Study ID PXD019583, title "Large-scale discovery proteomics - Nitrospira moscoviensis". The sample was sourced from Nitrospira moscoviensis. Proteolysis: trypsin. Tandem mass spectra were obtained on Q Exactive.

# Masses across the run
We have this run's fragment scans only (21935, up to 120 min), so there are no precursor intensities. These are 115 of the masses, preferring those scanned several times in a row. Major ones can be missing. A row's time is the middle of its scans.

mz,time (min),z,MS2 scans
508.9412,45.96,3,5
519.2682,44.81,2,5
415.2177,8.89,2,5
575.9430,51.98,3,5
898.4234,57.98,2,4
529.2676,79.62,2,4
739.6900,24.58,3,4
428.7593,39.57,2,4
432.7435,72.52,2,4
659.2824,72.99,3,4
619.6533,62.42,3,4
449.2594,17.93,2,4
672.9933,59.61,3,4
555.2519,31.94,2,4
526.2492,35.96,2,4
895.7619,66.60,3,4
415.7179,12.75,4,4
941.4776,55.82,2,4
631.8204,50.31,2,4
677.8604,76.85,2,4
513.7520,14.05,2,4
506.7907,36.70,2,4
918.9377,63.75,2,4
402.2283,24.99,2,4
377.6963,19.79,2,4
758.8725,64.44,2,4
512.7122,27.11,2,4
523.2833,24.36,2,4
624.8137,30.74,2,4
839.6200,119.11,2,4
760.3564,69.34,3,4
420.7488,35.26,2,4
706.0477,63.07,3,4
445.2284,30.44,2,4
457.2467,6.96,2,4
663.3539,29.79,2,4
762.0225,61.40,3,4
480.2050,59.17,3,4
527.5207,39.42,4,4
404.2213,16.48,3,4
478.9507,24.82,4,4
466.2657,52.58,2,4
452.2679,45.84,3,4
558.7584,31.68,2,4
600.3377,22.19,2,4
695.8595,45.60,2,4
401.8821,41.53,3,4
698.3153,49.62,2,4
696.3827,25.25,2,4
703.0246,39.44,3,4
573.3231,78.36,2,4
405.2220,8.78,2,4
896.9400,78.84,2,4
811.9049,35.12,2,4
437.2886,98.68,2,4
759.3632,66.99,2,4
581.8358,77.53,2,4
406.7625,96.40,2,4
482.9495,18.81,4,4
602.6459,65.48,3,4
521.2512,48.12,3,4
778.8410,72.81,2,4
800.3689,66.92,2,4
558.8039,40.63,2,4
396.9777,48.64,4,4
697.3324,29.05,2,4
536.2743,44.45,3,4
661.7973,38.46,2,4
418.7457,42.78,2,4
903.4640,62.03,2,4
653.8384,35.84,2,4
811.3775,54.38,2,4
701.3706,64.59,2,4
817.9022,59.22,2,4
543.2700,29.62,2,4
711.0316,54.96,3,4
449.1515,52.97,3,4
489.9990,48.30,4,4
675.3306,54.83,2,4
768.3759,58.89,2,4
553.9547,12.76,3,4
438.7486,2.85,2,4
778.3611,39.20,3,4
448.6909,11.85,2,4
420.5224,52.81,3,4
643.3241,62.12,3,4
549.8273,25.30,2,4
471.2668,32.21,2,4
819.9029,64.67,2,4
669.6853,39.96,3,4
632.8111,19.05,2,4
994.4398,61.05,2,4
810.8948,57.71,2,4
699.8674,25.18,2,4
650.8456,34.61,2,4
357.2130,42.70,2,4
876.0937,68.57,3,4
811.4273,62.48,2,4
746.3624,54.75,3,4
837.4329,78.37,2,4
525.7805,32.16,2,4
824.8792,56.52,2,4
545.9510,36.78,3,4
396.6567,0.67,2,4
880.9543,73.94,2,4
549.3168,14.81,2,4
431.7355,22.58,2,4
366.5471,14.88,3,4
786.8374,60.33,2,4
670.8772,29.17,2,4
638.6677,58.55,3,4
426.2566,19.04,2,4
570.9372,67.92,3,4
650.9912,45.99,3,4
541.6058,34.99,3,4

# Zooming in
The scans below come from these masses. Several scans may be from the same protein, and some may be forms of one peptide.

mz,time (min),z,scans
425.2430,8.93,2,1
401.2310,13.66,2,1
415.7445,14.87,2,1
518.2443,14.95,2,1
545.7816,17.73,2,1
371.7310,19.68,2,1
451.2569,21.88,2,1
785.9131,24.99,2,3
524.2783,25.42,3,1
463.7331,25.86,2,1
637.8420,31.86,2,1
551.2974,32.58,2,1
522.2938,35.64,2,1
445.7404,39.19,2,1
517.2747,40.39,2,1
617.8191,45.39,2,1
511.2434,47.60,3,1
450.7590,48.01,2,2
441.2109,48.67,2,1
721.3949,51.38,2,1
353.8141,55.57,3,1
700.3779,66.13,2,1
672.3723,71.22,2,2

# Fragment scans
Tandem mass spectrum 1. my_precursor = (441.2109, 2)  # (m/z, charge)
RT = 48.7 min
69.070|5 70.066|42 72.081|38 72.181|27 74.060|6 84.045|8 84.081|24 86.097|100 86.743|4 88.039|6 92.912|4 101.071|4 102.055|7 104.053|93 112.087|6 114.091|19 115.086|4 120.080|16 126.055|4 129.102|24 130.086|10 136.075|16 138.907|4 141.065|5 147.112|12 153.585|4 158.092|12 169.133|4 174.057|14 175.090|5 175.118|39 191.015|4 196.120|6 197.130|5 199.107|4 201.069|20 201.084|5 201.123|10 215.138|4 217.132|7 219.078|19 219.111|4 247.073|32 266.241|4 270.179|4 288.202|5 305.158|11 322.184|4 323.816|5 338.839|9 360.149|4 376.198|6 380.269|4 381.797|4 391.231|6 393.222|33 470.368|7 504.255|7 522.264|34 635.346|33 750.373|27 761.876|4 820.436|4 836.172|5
Best hit: MDIEAFR, 99%
Fragment annotation: y1 175.118 | y2 322.184 | y3 393.222 | y4 522.264 | y5 635.346 | y6 750.373 | b2 247.073 | y1-17 158.092 | y2-17 305.158 | y3-17 376.198 | y4-18 504.255 | a2 219.078 | internal EA 201.084 | internal AF 219.111 | imm(E-18) 84.045 | imm(L/I) 86.097 | imm(D) 88.039 | imm(E) 102.055 | imm(M) 104.053 | imm(R-17) 112.087 | imm(F) 120.080

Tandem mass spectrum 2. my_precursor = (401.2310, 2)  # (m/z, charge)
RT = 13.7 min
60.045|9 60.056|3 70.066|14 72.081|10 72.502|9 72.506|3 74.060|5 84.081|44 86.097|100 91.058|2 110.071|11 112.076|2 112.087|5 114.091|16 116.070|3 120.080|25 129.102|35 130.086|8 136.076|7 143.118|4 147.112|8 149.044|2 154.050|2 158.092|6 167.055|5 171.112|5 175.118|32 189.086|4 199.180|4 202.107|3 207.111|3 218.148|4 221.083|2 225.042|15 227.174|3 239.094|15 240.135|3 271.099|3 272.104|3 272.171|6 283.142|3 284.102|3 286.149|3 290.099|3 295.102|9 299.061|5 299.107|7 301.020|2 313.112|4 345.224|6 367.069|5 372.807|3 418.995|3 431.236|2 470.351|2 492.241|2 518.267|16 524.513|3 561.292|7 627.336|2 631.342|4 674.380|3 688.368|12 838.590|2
Best hit: LGISQQR, 98%
Fragment annotation: y1 175.118 | y3 431.236 | y4 518.267 | y5 631.342 | y6 688.368 | b2 171.112 | b6 627.336 | y1-17 158.092 | y2-17 286.149 | a2 143.118 | imm(S) 60.045 | imm(L/I) 86.097 | imm(R-17) 112.087

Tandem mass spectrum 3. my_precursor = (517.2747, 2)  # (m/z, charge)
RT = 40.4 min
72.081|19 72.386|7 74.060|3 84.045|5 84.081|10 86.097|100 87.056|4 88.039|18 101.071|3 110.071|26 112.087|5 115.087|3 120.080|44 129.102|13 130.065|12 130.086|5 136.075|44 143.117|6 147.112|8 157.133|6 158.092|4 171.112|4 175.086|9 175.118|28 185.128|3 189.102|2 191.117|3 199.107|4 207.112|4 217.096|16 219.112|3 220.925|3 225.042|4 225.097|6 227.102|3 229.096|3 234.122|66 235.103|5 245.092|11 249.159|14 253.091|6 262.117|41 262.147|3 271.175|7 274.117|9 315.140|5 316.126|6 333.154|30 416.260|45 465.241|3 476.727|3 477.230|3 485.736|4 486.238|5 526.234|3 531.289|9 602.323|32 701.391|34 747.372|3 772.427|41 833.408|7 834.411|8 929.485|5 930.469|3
Best hit: NFAVADGAIR, 99%
Fragment annotation: y1 175.118 | y4 416.260 | y5 531.289 | y6 602.323 | y7 701.391 | y8 772.427 | b2 262.117 | b3 333.154 | y1-17 158.092 | y2-17 271.175 | b2-17 245.092 | b3-17 316.126 | a1 87.056 | a2 234.122 | internal AV-28 143.117 | internal AI-28 157.133 | internal AV 171.112 | internal AI 185.128 | internal FA-28 191.117 | internal FA 219.112 | imm(V) 72.081 | imm(L/I) 86.097 | imm(D) 88.039 | imm(R-17) 112.087 | imm(F) 120.080

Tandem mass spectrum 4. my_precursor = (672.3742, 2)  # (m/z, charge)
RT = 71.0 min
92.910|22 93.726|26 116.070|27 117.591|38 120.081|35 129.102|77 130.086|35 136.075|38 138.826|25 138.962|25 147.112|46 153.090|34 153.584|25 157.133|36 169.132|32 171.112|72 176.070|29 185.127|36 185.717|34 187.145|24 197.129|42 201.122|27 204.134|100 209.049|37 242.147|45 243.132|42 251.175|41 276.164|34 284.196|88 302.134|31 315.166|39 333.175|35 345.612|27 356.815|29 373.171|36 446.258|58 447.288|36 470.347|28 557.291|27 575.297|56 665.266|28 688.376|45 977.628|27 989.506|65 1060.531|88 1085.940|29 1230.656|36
Best hit: LGIASDVIELEGK, 99%
Fragment annotation: y1 147.112 | y2 204.134 | y3 333.175 | y4 446.258 | y5 575.297 | y6 688.376 | y9 989.506 | y12 1230.656 | b2 171.112 | b3 284.196 | b6 557.291 | y1-18 129.102 | y1-17 130.086 | y3-18 315.166 | internal GIA 242.147 | internal SDV 302.134 | internal ASDV 373.171

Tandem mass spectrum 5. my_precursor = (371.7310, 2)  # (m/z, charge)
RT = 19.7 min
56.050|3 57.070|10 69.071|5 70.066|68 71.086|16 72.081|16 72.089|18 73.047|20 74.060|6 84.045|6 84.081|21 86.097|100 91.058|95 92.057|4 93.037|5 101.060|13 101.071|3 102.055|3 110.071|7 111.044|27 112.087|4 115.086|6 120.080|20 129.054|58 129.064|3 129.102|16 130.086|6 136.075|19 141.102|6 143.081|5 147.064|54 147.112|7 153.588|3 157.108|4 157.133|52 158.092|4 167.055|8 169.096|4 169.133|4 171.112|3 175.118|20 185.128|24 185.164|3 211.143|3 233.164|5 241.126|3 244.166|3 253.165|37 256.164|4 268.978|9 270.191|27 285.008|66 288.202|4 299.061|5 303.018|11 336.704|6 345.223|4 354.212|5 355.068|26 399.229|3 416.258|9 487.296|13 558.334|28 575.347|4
Best hit: ALAAAGLR, 99%
Fragment annotation: y1 175.118 | y2 288.202 | y3 345.223 | y4 416.258 | y5 487.296 | y6 558.334 | b2 185.128 | b3 256.164 | y1-18 157.108 | y1-17 158.092 | y2-18 270.191 | y4-17 399.229 | a2 157.133 | imm(L/I) 86.097 | imm(R-17) 112.087

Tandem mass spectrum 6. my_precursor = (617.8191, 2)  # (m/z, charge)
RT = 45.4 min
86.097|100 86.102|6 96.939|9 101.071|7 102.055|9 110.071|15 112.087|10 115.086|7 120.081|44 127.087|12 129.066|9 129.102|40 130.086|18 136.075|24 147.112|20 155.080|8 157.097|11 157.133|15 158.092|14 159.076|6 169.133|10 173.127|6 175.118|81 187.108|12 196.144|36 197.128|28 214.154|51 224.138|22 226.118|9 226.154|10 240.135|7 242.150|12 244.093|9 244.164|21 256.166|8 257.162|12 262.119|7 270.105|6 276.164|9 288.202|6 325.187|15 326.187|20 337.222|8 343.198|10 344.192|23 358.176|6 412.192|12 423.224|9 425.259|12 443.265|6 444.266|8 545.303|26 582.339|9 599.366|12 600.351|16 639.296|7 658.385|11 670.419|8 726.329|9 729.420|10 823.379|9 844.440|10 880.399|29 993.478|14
Best hit: QIIGPSTDFEK, 99%
Fragment annotation: y1 147.112 | y3 423.224 | y5 639.296 | y6 726.329 | y7 823.379 | y7^2 412.192 | y8 880.399 | y9 993.478 | b2 242.150 | y1-18 129.102 | y1-17 130.086 | b2-18 224.138 | b3-18 337.222 | a1 101.071 | a2 214.154 | imm(L/I) 86.097 | imm(E) 102.055 | imm(F) 120.081

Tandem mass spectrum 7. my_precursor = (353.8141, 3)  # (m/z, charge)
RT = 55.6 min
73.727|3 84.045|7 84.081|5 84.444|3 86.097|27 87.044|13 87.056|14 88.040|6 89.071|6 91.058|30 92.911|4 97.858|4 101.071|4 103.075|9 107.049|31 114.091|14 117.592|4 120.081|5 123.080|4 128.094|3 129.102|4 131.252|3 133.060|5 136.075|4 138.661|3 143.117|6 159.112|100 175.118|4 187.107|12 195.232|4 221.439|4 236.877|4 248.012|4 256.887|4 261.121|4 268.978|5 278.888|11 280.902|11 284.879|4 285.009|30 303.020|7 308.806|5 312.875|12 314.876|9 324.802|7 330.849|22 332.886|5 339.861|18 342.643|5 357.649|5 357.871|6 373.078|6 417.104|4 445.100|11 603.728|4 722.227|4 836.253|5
Best hit: no peptide assigned

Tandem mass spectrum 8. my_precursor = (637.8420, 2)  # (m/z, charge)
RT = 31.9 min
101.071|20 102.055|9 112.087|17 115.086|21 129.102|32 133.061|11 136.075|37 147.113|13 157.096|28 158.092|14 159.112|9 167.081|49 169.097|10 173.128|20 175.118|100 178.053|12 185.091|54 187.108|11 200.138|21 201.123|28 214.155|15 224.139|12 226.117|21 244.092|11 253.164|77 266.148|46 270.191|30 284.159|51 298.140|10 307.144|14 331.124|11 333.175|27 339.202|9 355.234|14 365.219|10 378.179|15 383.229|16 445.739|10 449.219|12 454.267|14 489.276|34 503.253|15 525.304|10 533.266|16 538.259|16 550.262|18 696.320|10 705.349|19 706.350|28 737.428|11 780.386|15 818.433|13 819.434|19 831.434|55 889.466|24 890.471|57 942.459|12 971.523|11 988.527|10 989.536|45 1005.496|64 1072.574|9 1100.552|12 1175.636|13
Best hit: LRPQLEAYER, 99%
Fragment annotation: y1 175.118 | y4 538.259 | y6 780.386 | y8 1005.496 | y8^2 503.253 | b2 270.191 | b6 737.428 | b8 971.523 | y1-17 158.092 | b2-17 253.164 | internal PQL 339.202 | imm(Q) 101.071 | imm(E) 102.055 | imm(R-17) 112.087 | imm(Y) 136.075

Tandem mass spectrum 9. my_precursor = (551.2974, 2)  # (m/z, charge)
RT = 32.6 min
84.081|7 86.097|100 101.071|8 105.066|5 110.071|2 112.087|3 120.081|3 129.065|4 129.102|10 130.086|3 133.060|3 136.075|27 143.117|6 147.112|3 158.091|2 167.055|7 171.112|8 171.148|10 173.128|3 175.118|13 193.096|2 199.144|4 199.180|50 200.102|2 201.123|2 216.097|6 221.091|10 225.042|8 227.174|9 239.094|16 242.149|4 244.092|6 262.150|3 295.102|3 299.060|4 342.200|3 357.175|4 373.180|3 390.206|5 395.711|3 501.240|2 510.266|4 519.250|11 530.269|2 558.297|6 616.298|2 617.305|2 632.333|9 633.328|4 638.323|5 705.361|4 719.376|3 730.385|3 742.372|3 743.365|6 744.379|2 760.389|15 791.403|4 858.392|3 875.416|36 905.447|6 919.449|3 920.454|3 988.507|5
Best hit: IIDQLEQSR, 99%
Fragment annotation: y1 175.118 | y2 262.150 | y3 390.206 | y4 519.250 | y5 632.333 | y6 760.389 | y7 875.416 | y8 988.507 | b2 227.174 | b3 342.200 | y1-17 158.091 | y3-17 373.180 | y4-18 501.240 | y6-17 743.365 | y7-17 858.392 | a2 199.180 | internal QS 216.097 | internal QL 242.149 | internal DQ 244.092 | internal IDQ 357.175 | imm(L/I) 86.097 | imm(Q) 101.071 | imm(R-17) 112.087

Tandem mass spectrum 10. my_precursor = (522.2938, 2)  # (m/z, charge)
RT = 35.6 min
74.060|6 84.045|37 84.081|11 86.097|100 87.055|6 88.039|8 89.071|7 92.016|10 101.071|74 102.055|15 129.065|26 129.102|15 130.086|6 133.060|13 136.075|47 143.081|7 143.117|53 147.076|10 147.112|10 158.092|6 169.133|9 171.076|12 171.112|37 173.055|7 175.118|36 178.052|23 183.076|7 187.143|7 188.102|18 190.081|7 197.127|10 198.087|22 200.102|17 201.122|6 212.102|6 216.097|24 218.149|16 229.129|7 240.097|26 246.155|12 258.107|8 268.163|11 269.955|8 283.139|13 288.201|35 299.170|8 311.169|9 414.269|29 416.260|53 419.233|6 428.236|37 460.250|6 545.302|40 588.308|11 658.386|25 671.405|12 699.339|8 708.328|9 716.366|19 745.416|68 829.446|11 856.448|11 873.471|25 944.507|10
Best hit: VAQSLEGLAR, 99%
Fragment annotation: y1 175.118 | y2 246.155 | y4 416.260 | y5 545.302 | y6 658.386 | y7 745.416 | y8 873.471 | y9 944.507 | b2 171.112 | b3 299.170 | y1-17 158.092 | y2-17 229.129 | y8-17 856.448 | y8-18^2 428.236 | a2 143.117 | internal QS-28 188.102 | internal QS-18 198.087 | internal AQ 200.102 | internal SL 201.122 | internal QS 216.097 | imm(E-18) 84.045 | imm(L/I) 86.097 | imm(Q) 101.071 | imm(E) 102.055

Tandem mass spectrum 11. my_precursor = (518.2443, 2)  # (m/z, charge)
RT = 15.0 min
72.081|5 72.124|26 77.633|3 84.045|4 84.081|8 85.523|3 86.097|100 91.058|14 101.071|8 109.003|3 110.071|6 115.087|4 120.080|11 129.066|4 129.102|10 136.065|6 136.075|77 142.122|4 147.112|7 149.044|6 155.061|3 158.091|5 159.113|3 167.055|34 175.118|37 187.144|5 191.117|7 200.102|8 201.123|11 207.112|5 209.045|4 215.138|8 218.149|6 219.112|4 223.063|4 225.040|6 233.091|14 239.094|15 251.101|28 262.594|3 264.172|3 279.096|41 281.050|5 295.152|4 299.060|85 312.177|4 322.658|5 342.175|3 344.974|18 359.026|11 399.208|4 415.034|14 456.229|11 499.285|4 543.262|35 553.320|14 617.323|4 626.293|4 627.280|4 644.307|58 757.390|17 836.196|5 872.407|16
Best hit: YDITSGSHR, 99%
Fragment annotation: y1 175.118 | y2 312.177 | y3 399.208 | y4 456.229 | y5 543.262 | y6 644.307 | y6^2 322.658 | y7 757.390 | b2 279.096 | y1-17 158.091 | y2-17 295.152 | y6-18 626.293 | y6-17 627.280 | a2 251.101 | internal IT-28 187.144 | internal IT 215.138 | imm(L/I) 86.097 | imm(H) 110.071 | imm(Y) 136.075

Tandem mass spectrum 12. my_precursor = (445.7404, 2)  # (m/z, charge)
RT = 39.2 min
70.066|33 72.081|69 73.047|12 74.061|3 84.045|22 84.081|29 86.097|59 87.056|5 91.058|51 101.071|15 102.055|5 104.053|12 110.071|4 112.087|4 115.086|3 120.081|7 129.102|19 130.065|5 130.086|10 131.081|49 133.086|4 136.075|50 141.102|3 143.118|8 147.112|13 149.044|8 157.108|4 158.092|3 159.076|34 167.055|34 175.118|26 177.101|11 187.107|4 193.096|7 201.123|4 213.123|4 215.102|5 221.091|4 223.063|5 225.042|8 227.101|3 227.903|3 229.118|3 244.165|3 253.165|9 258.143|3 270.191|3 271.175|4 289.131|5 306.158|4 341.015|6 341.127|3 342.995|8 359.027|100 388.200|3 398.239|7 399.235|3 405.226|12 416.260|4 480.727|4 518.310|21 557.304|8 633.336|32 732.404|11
Best hit: SAVDIVMR, 99%
Fragment annotation: y1 175.118 | y2 306.158 | y3 405.226 | y4 518.310 | y5 633.336 | y6 732.404 | b2 159.076 | b3 258.143 | y1-18 157.108 | y1-17 158.092 | y2-17 289.131 | y3-17 388.200 | a2 131.081 | imm(V) 72.081 | imm(L/I) 86.097 | imm(M) 104.053 | imm(R-17) 112.087

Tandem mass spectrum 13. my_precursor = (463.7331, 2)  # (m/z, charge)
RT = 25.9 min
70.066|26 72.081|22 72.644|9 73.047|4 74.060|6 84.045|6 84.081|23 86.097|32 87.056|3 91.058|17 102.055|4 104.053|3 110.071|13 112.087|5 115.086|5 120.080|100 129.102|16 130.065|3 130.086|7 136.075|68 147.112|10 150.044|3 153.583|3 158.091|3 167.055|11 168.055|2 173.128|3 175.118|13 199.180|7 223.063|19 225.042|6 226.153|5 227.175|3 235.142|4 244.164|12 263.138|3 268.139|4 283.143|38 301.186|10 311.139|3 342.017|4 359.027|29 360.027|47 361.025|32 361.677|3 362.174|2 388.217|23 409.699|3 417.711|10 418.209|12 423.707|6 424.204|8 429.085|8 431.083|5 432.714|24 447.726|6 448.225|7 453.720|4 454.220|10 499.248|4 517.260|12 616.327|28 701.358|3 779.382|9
Best hit: FYVESGPK, 99%
Fragment annotation: y1 147.112 | y2 244.164 | y3 301.186 | y4 388.217 | y5 517.260 | y6 616.327 | y7 779.382 | b2 311.139 | y1-18 129.102 | y1-17 130.086 | y2-18 226.153 | y5-18 499.248 | a2 283.143 | internal YV-28 235.142 | internal YV 263.138 | imm(P) 70.066 | imm(V) 72.081 | imm(E-18) 84.045 | imm(K-17) 84.081 | imm(E) 102.055 | imm(F) 120.080 | imm(Y) 136.075

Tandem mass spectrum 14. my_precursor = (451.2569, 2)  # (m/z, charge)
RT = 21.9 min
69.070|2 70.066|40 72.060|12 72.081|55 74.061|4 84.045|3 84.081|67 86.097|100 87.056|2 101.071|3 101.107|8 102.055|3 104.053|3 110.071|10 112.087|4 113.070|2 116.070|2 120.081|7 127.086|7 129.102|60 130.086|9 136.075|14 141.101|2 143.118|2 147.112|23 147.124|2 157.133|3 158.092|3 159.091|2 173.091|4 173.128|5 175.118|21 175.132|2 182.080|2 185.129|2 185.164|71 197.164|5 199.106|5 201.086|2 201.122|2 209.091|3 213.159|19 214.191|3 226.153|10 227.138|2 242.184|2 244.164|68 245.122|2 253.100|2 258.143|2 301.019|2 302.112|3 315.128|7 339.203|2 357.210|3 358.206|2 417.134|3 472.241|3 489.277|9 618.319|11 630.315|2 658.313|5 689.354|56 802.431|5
Best hit: VIAENLSR, 99%
Fragment annotation: y1 175.118 | y4 489.277 | y5 618.319 | y6 689.354 | y7 802.431 | b2 213.159 | y1-17 158.092 | y2-17 245.122 | y3-17 358.206 | a2 185.164 | internal IA-28 157.133 | internal AE-28 173.091 | internal LS-28 173.128 | internal IA 185.129 | internal AE 201.086 | internal LS 201.122 | internal AEN 315.128 | imm(V) 72.081 | imm(E-18) 84.045 | imm(L/I) 86.097 | imm(N) 87.056 | imm(E) 102.055 | imm(R-17) 112.087

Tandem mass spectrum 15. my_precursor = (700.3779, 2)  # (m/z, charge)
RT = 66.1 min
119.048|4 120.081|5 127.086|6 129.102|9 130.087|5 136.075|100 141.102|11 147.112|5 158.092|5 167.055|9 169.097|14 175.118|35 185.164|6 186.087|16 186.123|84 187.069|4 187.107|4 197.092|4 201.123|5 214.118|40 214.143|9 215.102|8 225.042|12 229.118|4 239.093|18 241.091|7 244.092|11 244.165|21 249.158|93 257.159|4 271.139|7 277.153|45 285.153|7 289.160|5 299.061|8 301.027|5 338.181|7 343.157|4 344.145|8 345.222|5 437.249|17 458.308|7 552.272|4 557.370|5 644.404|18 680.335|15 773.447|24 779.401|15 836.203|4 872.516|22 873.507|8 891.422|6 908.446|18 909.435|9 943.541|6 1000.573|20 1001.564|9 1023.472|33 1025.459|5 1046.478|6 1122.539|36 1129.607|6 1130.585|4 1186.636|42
Best hit: NVGEGAVESVLAVR, 99%
Fragment annotation: y1 175.118 | y3 345.222 | y4 458.308 | y5 557.370 | y6 644.404 | y7 773.447 | y8 872.516 | y9 943.541 | y10 1000.573 | y11 1129.607 | y12 1186.636 | b2 214.118 | b3 271.139 | y1-17 158.092 | y2-17 257.159 | b2-17 197.092 | a2 186.123 | internal GEG 244.092 | internal VGEG 343.157
Another precursor seems to contribute: YLVDEVQDVYR, 2+, precursor 699.85. Ions: b2 277.153 | y2 338.181 | y3 437.249 | y4 552.272 | y5 680.335 | y6 779.401 | y7 908.446 | y8 1023.472 | y9 1122.539

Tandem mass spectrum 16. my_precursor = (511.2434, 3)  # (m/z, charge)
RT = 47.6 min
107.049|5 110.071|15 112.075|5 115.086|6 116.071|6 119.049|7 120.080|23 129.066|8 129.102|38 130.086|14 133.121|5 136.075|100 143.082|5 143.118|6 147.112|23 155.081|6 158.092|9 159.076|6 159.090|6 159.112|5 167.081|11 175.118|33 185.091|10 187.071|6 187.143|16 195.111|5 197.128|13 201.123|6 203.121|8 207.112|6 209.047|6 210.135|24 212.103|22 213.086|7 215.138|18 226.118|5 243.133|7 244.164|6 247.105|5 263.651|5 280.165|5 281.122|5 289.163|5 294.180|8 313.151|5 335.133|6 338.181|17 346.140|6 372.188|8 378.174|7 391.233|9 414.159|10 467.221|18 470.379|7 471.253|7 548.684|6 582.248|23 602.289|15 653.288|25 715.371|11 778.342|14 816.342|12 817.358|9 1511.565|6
Best hit: AGKDVMLYADEYR at M+1, 99%
Fragment annotation: y1 175.118 | y2 338.181 | y3 467.221 | y4 582.248 | y5 653.288 | y6 816.342 | b2 129.066 | b4 372.188 | b5 471.253 | b6 602.289 | b7 715.371 | y1-17 158.092 | b3-18^2 120.080 | internal AD-28 159.076 | internal AD 187.071 | internal DVM 346.140 | imm(Y) 136.075

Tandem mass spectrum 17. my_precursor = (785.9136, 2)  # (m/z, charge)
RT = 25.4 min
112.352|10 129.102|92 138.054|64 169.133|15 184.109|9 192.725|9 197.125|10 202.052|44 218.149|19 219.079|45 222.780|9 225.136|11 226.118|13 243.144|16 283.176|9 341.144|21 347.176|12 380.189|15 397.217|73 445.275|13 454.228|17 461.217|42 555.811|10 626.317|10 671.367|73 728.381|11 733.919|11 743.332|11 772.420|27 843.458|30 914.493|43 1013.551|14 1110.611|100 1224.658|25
Best hit: AM(+15.99)KNPVAATPENIAK, 99%
Fragment annotation: y2 218.149 | y4 445.275 | y6 671.367 | y7 772.420 | y8 843.458 | y9 914.493 | y10 1013.551 | y11 1110.611 | y11^2 555.811 | y12 1224.658 | b2 219.079 | b3 347.176 | b4 461.217 | b7 728.381 | y1-18 129.102 | b3-64 283.176 | b4-64 397.217 | internal KN 243.144 | internal PEN 341.144 | internal PENI 454.228

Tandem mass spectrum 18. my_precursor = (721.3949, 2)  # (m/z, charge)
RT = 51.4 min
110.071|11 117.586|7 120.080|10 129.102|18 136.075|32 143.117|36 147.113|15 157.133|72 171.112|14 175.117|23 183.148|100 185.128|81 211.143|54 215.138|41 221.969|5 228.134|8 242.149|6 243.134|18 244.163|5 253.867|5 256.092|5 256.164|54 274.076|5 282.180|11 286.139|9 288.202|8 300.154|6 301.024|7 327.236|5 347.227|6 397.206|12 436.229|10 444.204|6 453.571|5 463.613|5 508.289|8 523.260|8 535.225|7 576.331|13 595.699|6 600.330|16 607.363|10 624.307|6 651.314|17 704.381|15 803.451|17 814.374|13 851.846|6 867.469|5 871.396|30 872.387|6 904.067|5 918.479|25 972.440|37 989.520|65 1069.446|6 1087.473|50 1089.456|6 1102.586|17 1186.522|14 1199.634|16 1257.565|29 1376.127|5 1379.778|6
Best hit: IEPLADVQTQSIK, 99%
Fragment annotation: y1 147.113 | y3 347.227 | y5 576.331 | y6 704.381 | y7 803.451 | y8 918.479 | y9 989.520 | y10 1102.586 | y11 1199.634 | y11^2 600.330 | b2 243.134 | y1-18 129.102 | a2 215.138
Another precursor seems to contribute: AIAVDTGYQSNFR, 2+, precursor 721.35. Ions: y1 175.117 | b2 185.128 | b3 256.164 | y3 436.229 | y4 523.260 | y5 651.314 | y6 814.374 | y7 871.396 | y9 1087.473

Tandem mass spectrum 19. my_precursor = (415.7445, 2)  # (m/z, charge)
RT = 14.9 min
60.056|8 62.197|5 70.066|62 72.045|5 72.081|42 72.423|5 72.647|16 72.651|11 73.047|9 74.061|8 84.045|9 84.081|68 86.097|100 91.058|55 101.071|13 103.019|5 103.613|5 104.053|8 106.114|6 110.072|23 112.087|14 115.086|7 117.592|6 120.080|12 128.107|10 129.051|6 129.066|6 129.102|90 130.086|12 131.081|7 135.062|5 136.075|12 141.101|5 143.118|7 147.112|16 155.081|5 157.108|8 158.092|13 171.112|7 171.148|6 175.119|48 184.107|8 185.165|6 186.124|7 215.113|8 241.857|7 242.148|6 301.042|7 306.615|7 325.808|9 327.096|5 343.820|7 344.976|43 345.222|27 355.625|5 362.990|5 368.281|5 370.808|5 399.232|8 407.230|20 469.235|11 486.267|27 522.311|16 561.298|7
Best hit: unidentified

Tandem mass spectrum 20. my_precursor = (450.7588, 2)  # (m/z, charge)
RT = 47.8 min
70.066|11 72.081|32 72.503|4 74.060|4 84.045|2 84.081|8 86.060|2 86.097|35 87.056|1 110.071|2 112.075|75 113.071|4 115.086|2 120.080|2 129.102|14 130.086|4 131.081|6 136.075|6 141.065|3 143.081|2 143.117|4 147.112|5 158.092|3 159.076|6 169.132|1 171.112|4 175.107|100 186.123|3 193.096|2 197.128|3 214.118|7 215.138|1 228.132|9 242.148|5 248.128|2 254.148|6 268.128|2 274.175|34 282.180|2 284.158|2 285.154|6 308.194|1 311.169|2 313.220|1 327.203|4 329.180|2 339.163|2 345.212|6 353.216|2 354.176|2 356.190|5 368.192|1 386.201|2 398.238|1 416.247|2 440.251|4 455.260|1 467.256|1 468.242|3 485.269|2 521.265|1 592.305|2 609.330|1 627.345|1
Best hit: KAGTPTAGVV, 30%
Fragment annotation: y3 274.175 | y4 345.212 | b5 455.260 | b5^2 228.132 | b7 627.345 | y4-18 327.203 | b7-18 609.330 | internal TAGV 329.180 | imm(P) 70.066 | imm(V) 72.081 | imm(T) 74.060 | imm(K-17) 84.081

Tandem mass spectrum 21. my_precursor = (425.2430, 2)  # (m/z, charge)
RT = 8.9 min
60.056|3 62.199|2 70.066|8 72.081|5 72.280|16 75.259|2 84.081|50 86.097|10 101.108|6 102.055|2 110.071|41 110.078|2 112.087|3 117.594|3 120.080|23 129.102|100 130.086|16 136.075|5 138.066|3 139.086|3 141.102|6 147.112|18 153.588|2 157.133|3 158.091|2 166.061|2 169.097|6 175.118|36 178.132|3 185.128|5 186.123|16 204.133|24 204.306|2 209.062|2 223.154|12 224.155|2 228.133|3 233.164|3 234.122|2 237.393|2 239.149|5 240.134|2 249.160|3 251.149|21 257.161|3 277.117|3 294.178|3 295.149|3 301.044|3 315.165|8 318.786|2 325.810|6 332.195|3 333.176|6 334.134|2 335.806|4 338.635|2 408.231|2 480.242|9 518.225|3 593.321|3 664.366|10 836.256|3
Best hit: GKALFEGK, 99%
Fragment annotation: y1 147.112 | y2 204.133 | y3 333.176 | y4 480.242 | y5 593.321 | y6 664.366 | b2 186.123 | b3 257.161 | y1-18 129.102 | y1-17 130.086 | y3-18 315.165 | b2-17 169.097 | b3-18 239.149 | b3-17 240.134 | internal ALF 332.195 | imm(K-17) 84.081 | imm(L/I) 86.097 | imm(K) 101.108 | imm(E) 102.055 | imm(F) 120.080

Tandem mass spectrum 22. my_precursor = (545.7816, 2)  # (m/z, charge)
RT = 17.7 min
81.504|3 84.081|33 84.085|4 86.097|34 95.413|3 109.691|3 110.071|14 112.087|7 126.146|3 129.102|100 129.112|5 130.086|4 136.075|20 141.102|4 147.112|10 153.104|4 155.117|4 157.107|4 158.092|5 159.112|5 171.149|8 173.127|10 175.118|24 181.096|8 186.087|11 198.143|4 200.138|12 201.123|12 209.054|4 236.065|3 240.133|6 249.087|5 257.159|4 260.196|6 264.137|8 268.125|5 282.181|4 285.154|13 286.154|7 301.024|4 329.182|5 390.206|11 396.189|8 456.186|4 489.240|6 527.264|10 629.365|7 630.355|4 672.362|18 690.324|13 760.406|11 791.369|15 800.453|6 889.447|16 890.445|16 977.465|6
Best hit: LSVTYHGGTR, 99%
Fragment annotation: y1 175.118 | y4 390.206 | y5 527.264 | y5^2 264.137 | y6 690.324 | y7 791.369 | y7^2 396.189 | y8 890.445 | y9 977.465 | y9^2 489.240 | b2 201.123 | y1-18 157.107 | y1-17 158.092 | b3-18 282.181 | a2 173.127 | imm(L/I) 86.097 | imm(H) 110.071 | imm(R-17) 112.087 | imm(R) 129.112 | imm(Y) 136.075

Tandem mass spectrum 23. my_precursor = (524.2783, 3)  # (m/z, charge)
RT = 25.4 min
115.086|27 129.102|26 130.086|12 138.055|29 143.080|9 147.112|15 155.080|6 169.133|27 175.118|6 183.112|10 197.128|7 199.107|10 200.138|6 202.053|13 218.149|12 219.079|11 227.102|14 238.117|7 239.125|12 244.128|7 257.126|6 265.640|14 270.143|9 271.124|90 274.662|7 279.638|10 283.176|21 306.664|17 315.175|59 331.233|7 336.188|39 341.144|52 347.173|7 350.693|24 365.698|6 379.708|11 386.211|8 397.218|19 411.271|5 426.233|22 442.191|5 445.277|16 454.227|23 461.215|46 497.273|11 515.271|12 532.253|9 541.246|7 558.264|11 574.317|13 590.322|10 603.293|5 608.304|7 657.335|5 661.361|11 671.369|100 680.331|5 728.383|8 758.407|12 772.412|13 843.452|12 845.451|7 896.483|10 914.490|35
Same neutral mass as scan 17, at another charge and at about the same time. The peaks in common include scan 17's b3, b4, y2, y4, y6, y7, y8 and y9.
Best hit: AM(+15.99)KNPVAATPENIAK, 99%
Fragment annotation: y1 147.112 | y2 218.149 | y3 331.233 | y4 445.277 | y5 574.317 | y6 671.369 | y6^2 336.188 | y7 772.412 | y8 843.452 | y9 914.490 | b2 219.079 | b3 347.173 | b4 461.215 | b5 558.264 | b5^2 279.638 | b6 657.335 | y1-18 129.102 | y1-17 130.086 | y2-18 200.138 | y9-18 896.483 | b2-64 155.080 | b3-64 283.176 | b4-64 397.218 | b5-17 541.246 | b5-17^2 271.124 | internal AA-28 115.086 | internal AA 143.080 | internal PV-28 169.133 | internal PV 197.128 | internal TP 199.107 | internal PE 227.102 | internal AAT 244.128 | internal ATP 270.143 | internal PEN 341.144 | internal TPEN 442.191 | internal PENI 454.227

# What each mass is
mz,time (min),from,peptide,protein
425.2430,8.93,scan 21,GKALFEGK,Putative Monoheme cytochrome c (A0A0K2GHH6)
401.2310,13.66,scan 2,LGISQQR,dnaG
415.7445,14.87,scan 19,not assigned,-
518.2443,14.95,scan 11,YDITSGSHR,OsmC family protein (A0A0K2GHA5)
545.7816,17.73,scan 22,LSVTYHGGTR,OsmC family protein (A0A0K2GHA5)
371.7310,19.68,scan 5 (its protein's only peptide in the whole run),ALAAAGLR,Carbamoyltransferase (A0A0K2GGI8) (rests on one peptide)
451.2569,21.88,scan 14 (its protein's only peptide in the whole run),VIAENLSR,ABC-type transport auxiliary lipoprotein component domain-containing protein (A0A0K2G6C7) (rests on one peptide)
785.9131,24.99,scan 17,AM(+15.99)KNPVAATPENIAK,Putative Monoheme cytochrome c (A0A0K2GHH6)
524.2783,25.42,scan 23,AM(+15.99)KNPVAATPENIAK,Putative Monoheme cytochrome c (A0A0K2GHH6)
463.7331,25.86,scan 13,FYVESGPK,Putative Patatin-like phospholipase (A0A0K2GER8)
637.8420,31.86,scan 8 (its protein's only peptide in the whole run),LRPQLEAYER,Putative Aldo-keto reductase (A0A0K2GDJ8) (rests on one peptide)
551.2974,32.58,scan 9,IIDQLEQSR,Putative Type IV pilus biogenesis protein PilN (A0A0K2G9M4)
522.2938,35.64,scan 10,VAQSLEGLAR,dnaE
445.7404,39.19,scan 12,SAVDIVMR,Putative Patatin-like phospholipase (A0A0K2GER8)
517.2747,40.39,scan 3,NFAVADGAIR,dnaE
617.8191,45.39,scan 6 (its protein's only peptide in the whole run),QIIGPSTDFEK,Uncharacterized protein (A0A0K2GF06) (rests on one peptide)
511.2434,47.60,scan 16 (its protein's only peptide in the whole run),AGKDVMLYADEYR at M+1,dTDP-4-dehydrorhamnose reductase (A0A0K2GJS6) (rests on one peptide)
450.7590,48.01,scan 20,KAGTPTAGVV (only a guess),"dnaG, if the peptide is right"
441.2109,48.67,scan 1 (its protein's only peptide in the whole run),MDIEAFR,Uncharacterized protein (A0A0K2GD27) (rests on one peptide)
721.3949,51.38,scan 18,IEPLADVQTQSIK,dnaE
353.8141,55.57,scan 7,not assigned,-
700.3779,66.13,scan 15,NVGEGAVESVLAVR,dnaE
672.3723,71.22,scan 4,LGIASDVIELEGK,Putative Type IV pilus biogenesis protein PilN (A0A0K2G9M4)

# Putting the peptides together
- Scans 3, 10, 15 and 18: 4 peptides of DNA polymerase III subunit alpha (dnaE, A0A0K2GC83). These scans cover residues 501-510, 816-825, 833-846 and 1064-1076 of its 1153 residues.
- Scans 4 and 9: 2 peptides of Putative Type IV pilus biogenesis protein PilN (NITMOv2_1243, A0A0K2G9M4). These scans cover residues 90-98 and 122-134 of its 183 residues.
- Scans 11 and 22: 2 peptides of OsmC family protein (NITMOv2_3956, A0A0K2GHA5). These scans cover residues 3-21 of its 140 residues.
- Scans 12 and 13: 2 peptides of Putative Patatin-like phospholipase (NITMOv2_3043, A0A0K2GER8). These scans cover residues 71-78 and 236-243 of its 316 residues.
- Scans 17, 21 and 23: 2 peptides of Putative Monoheme cytochrome c (NITMOv2_3685, A0A0K2GHH6). These scans cover residues 44-66 of its 149 residues.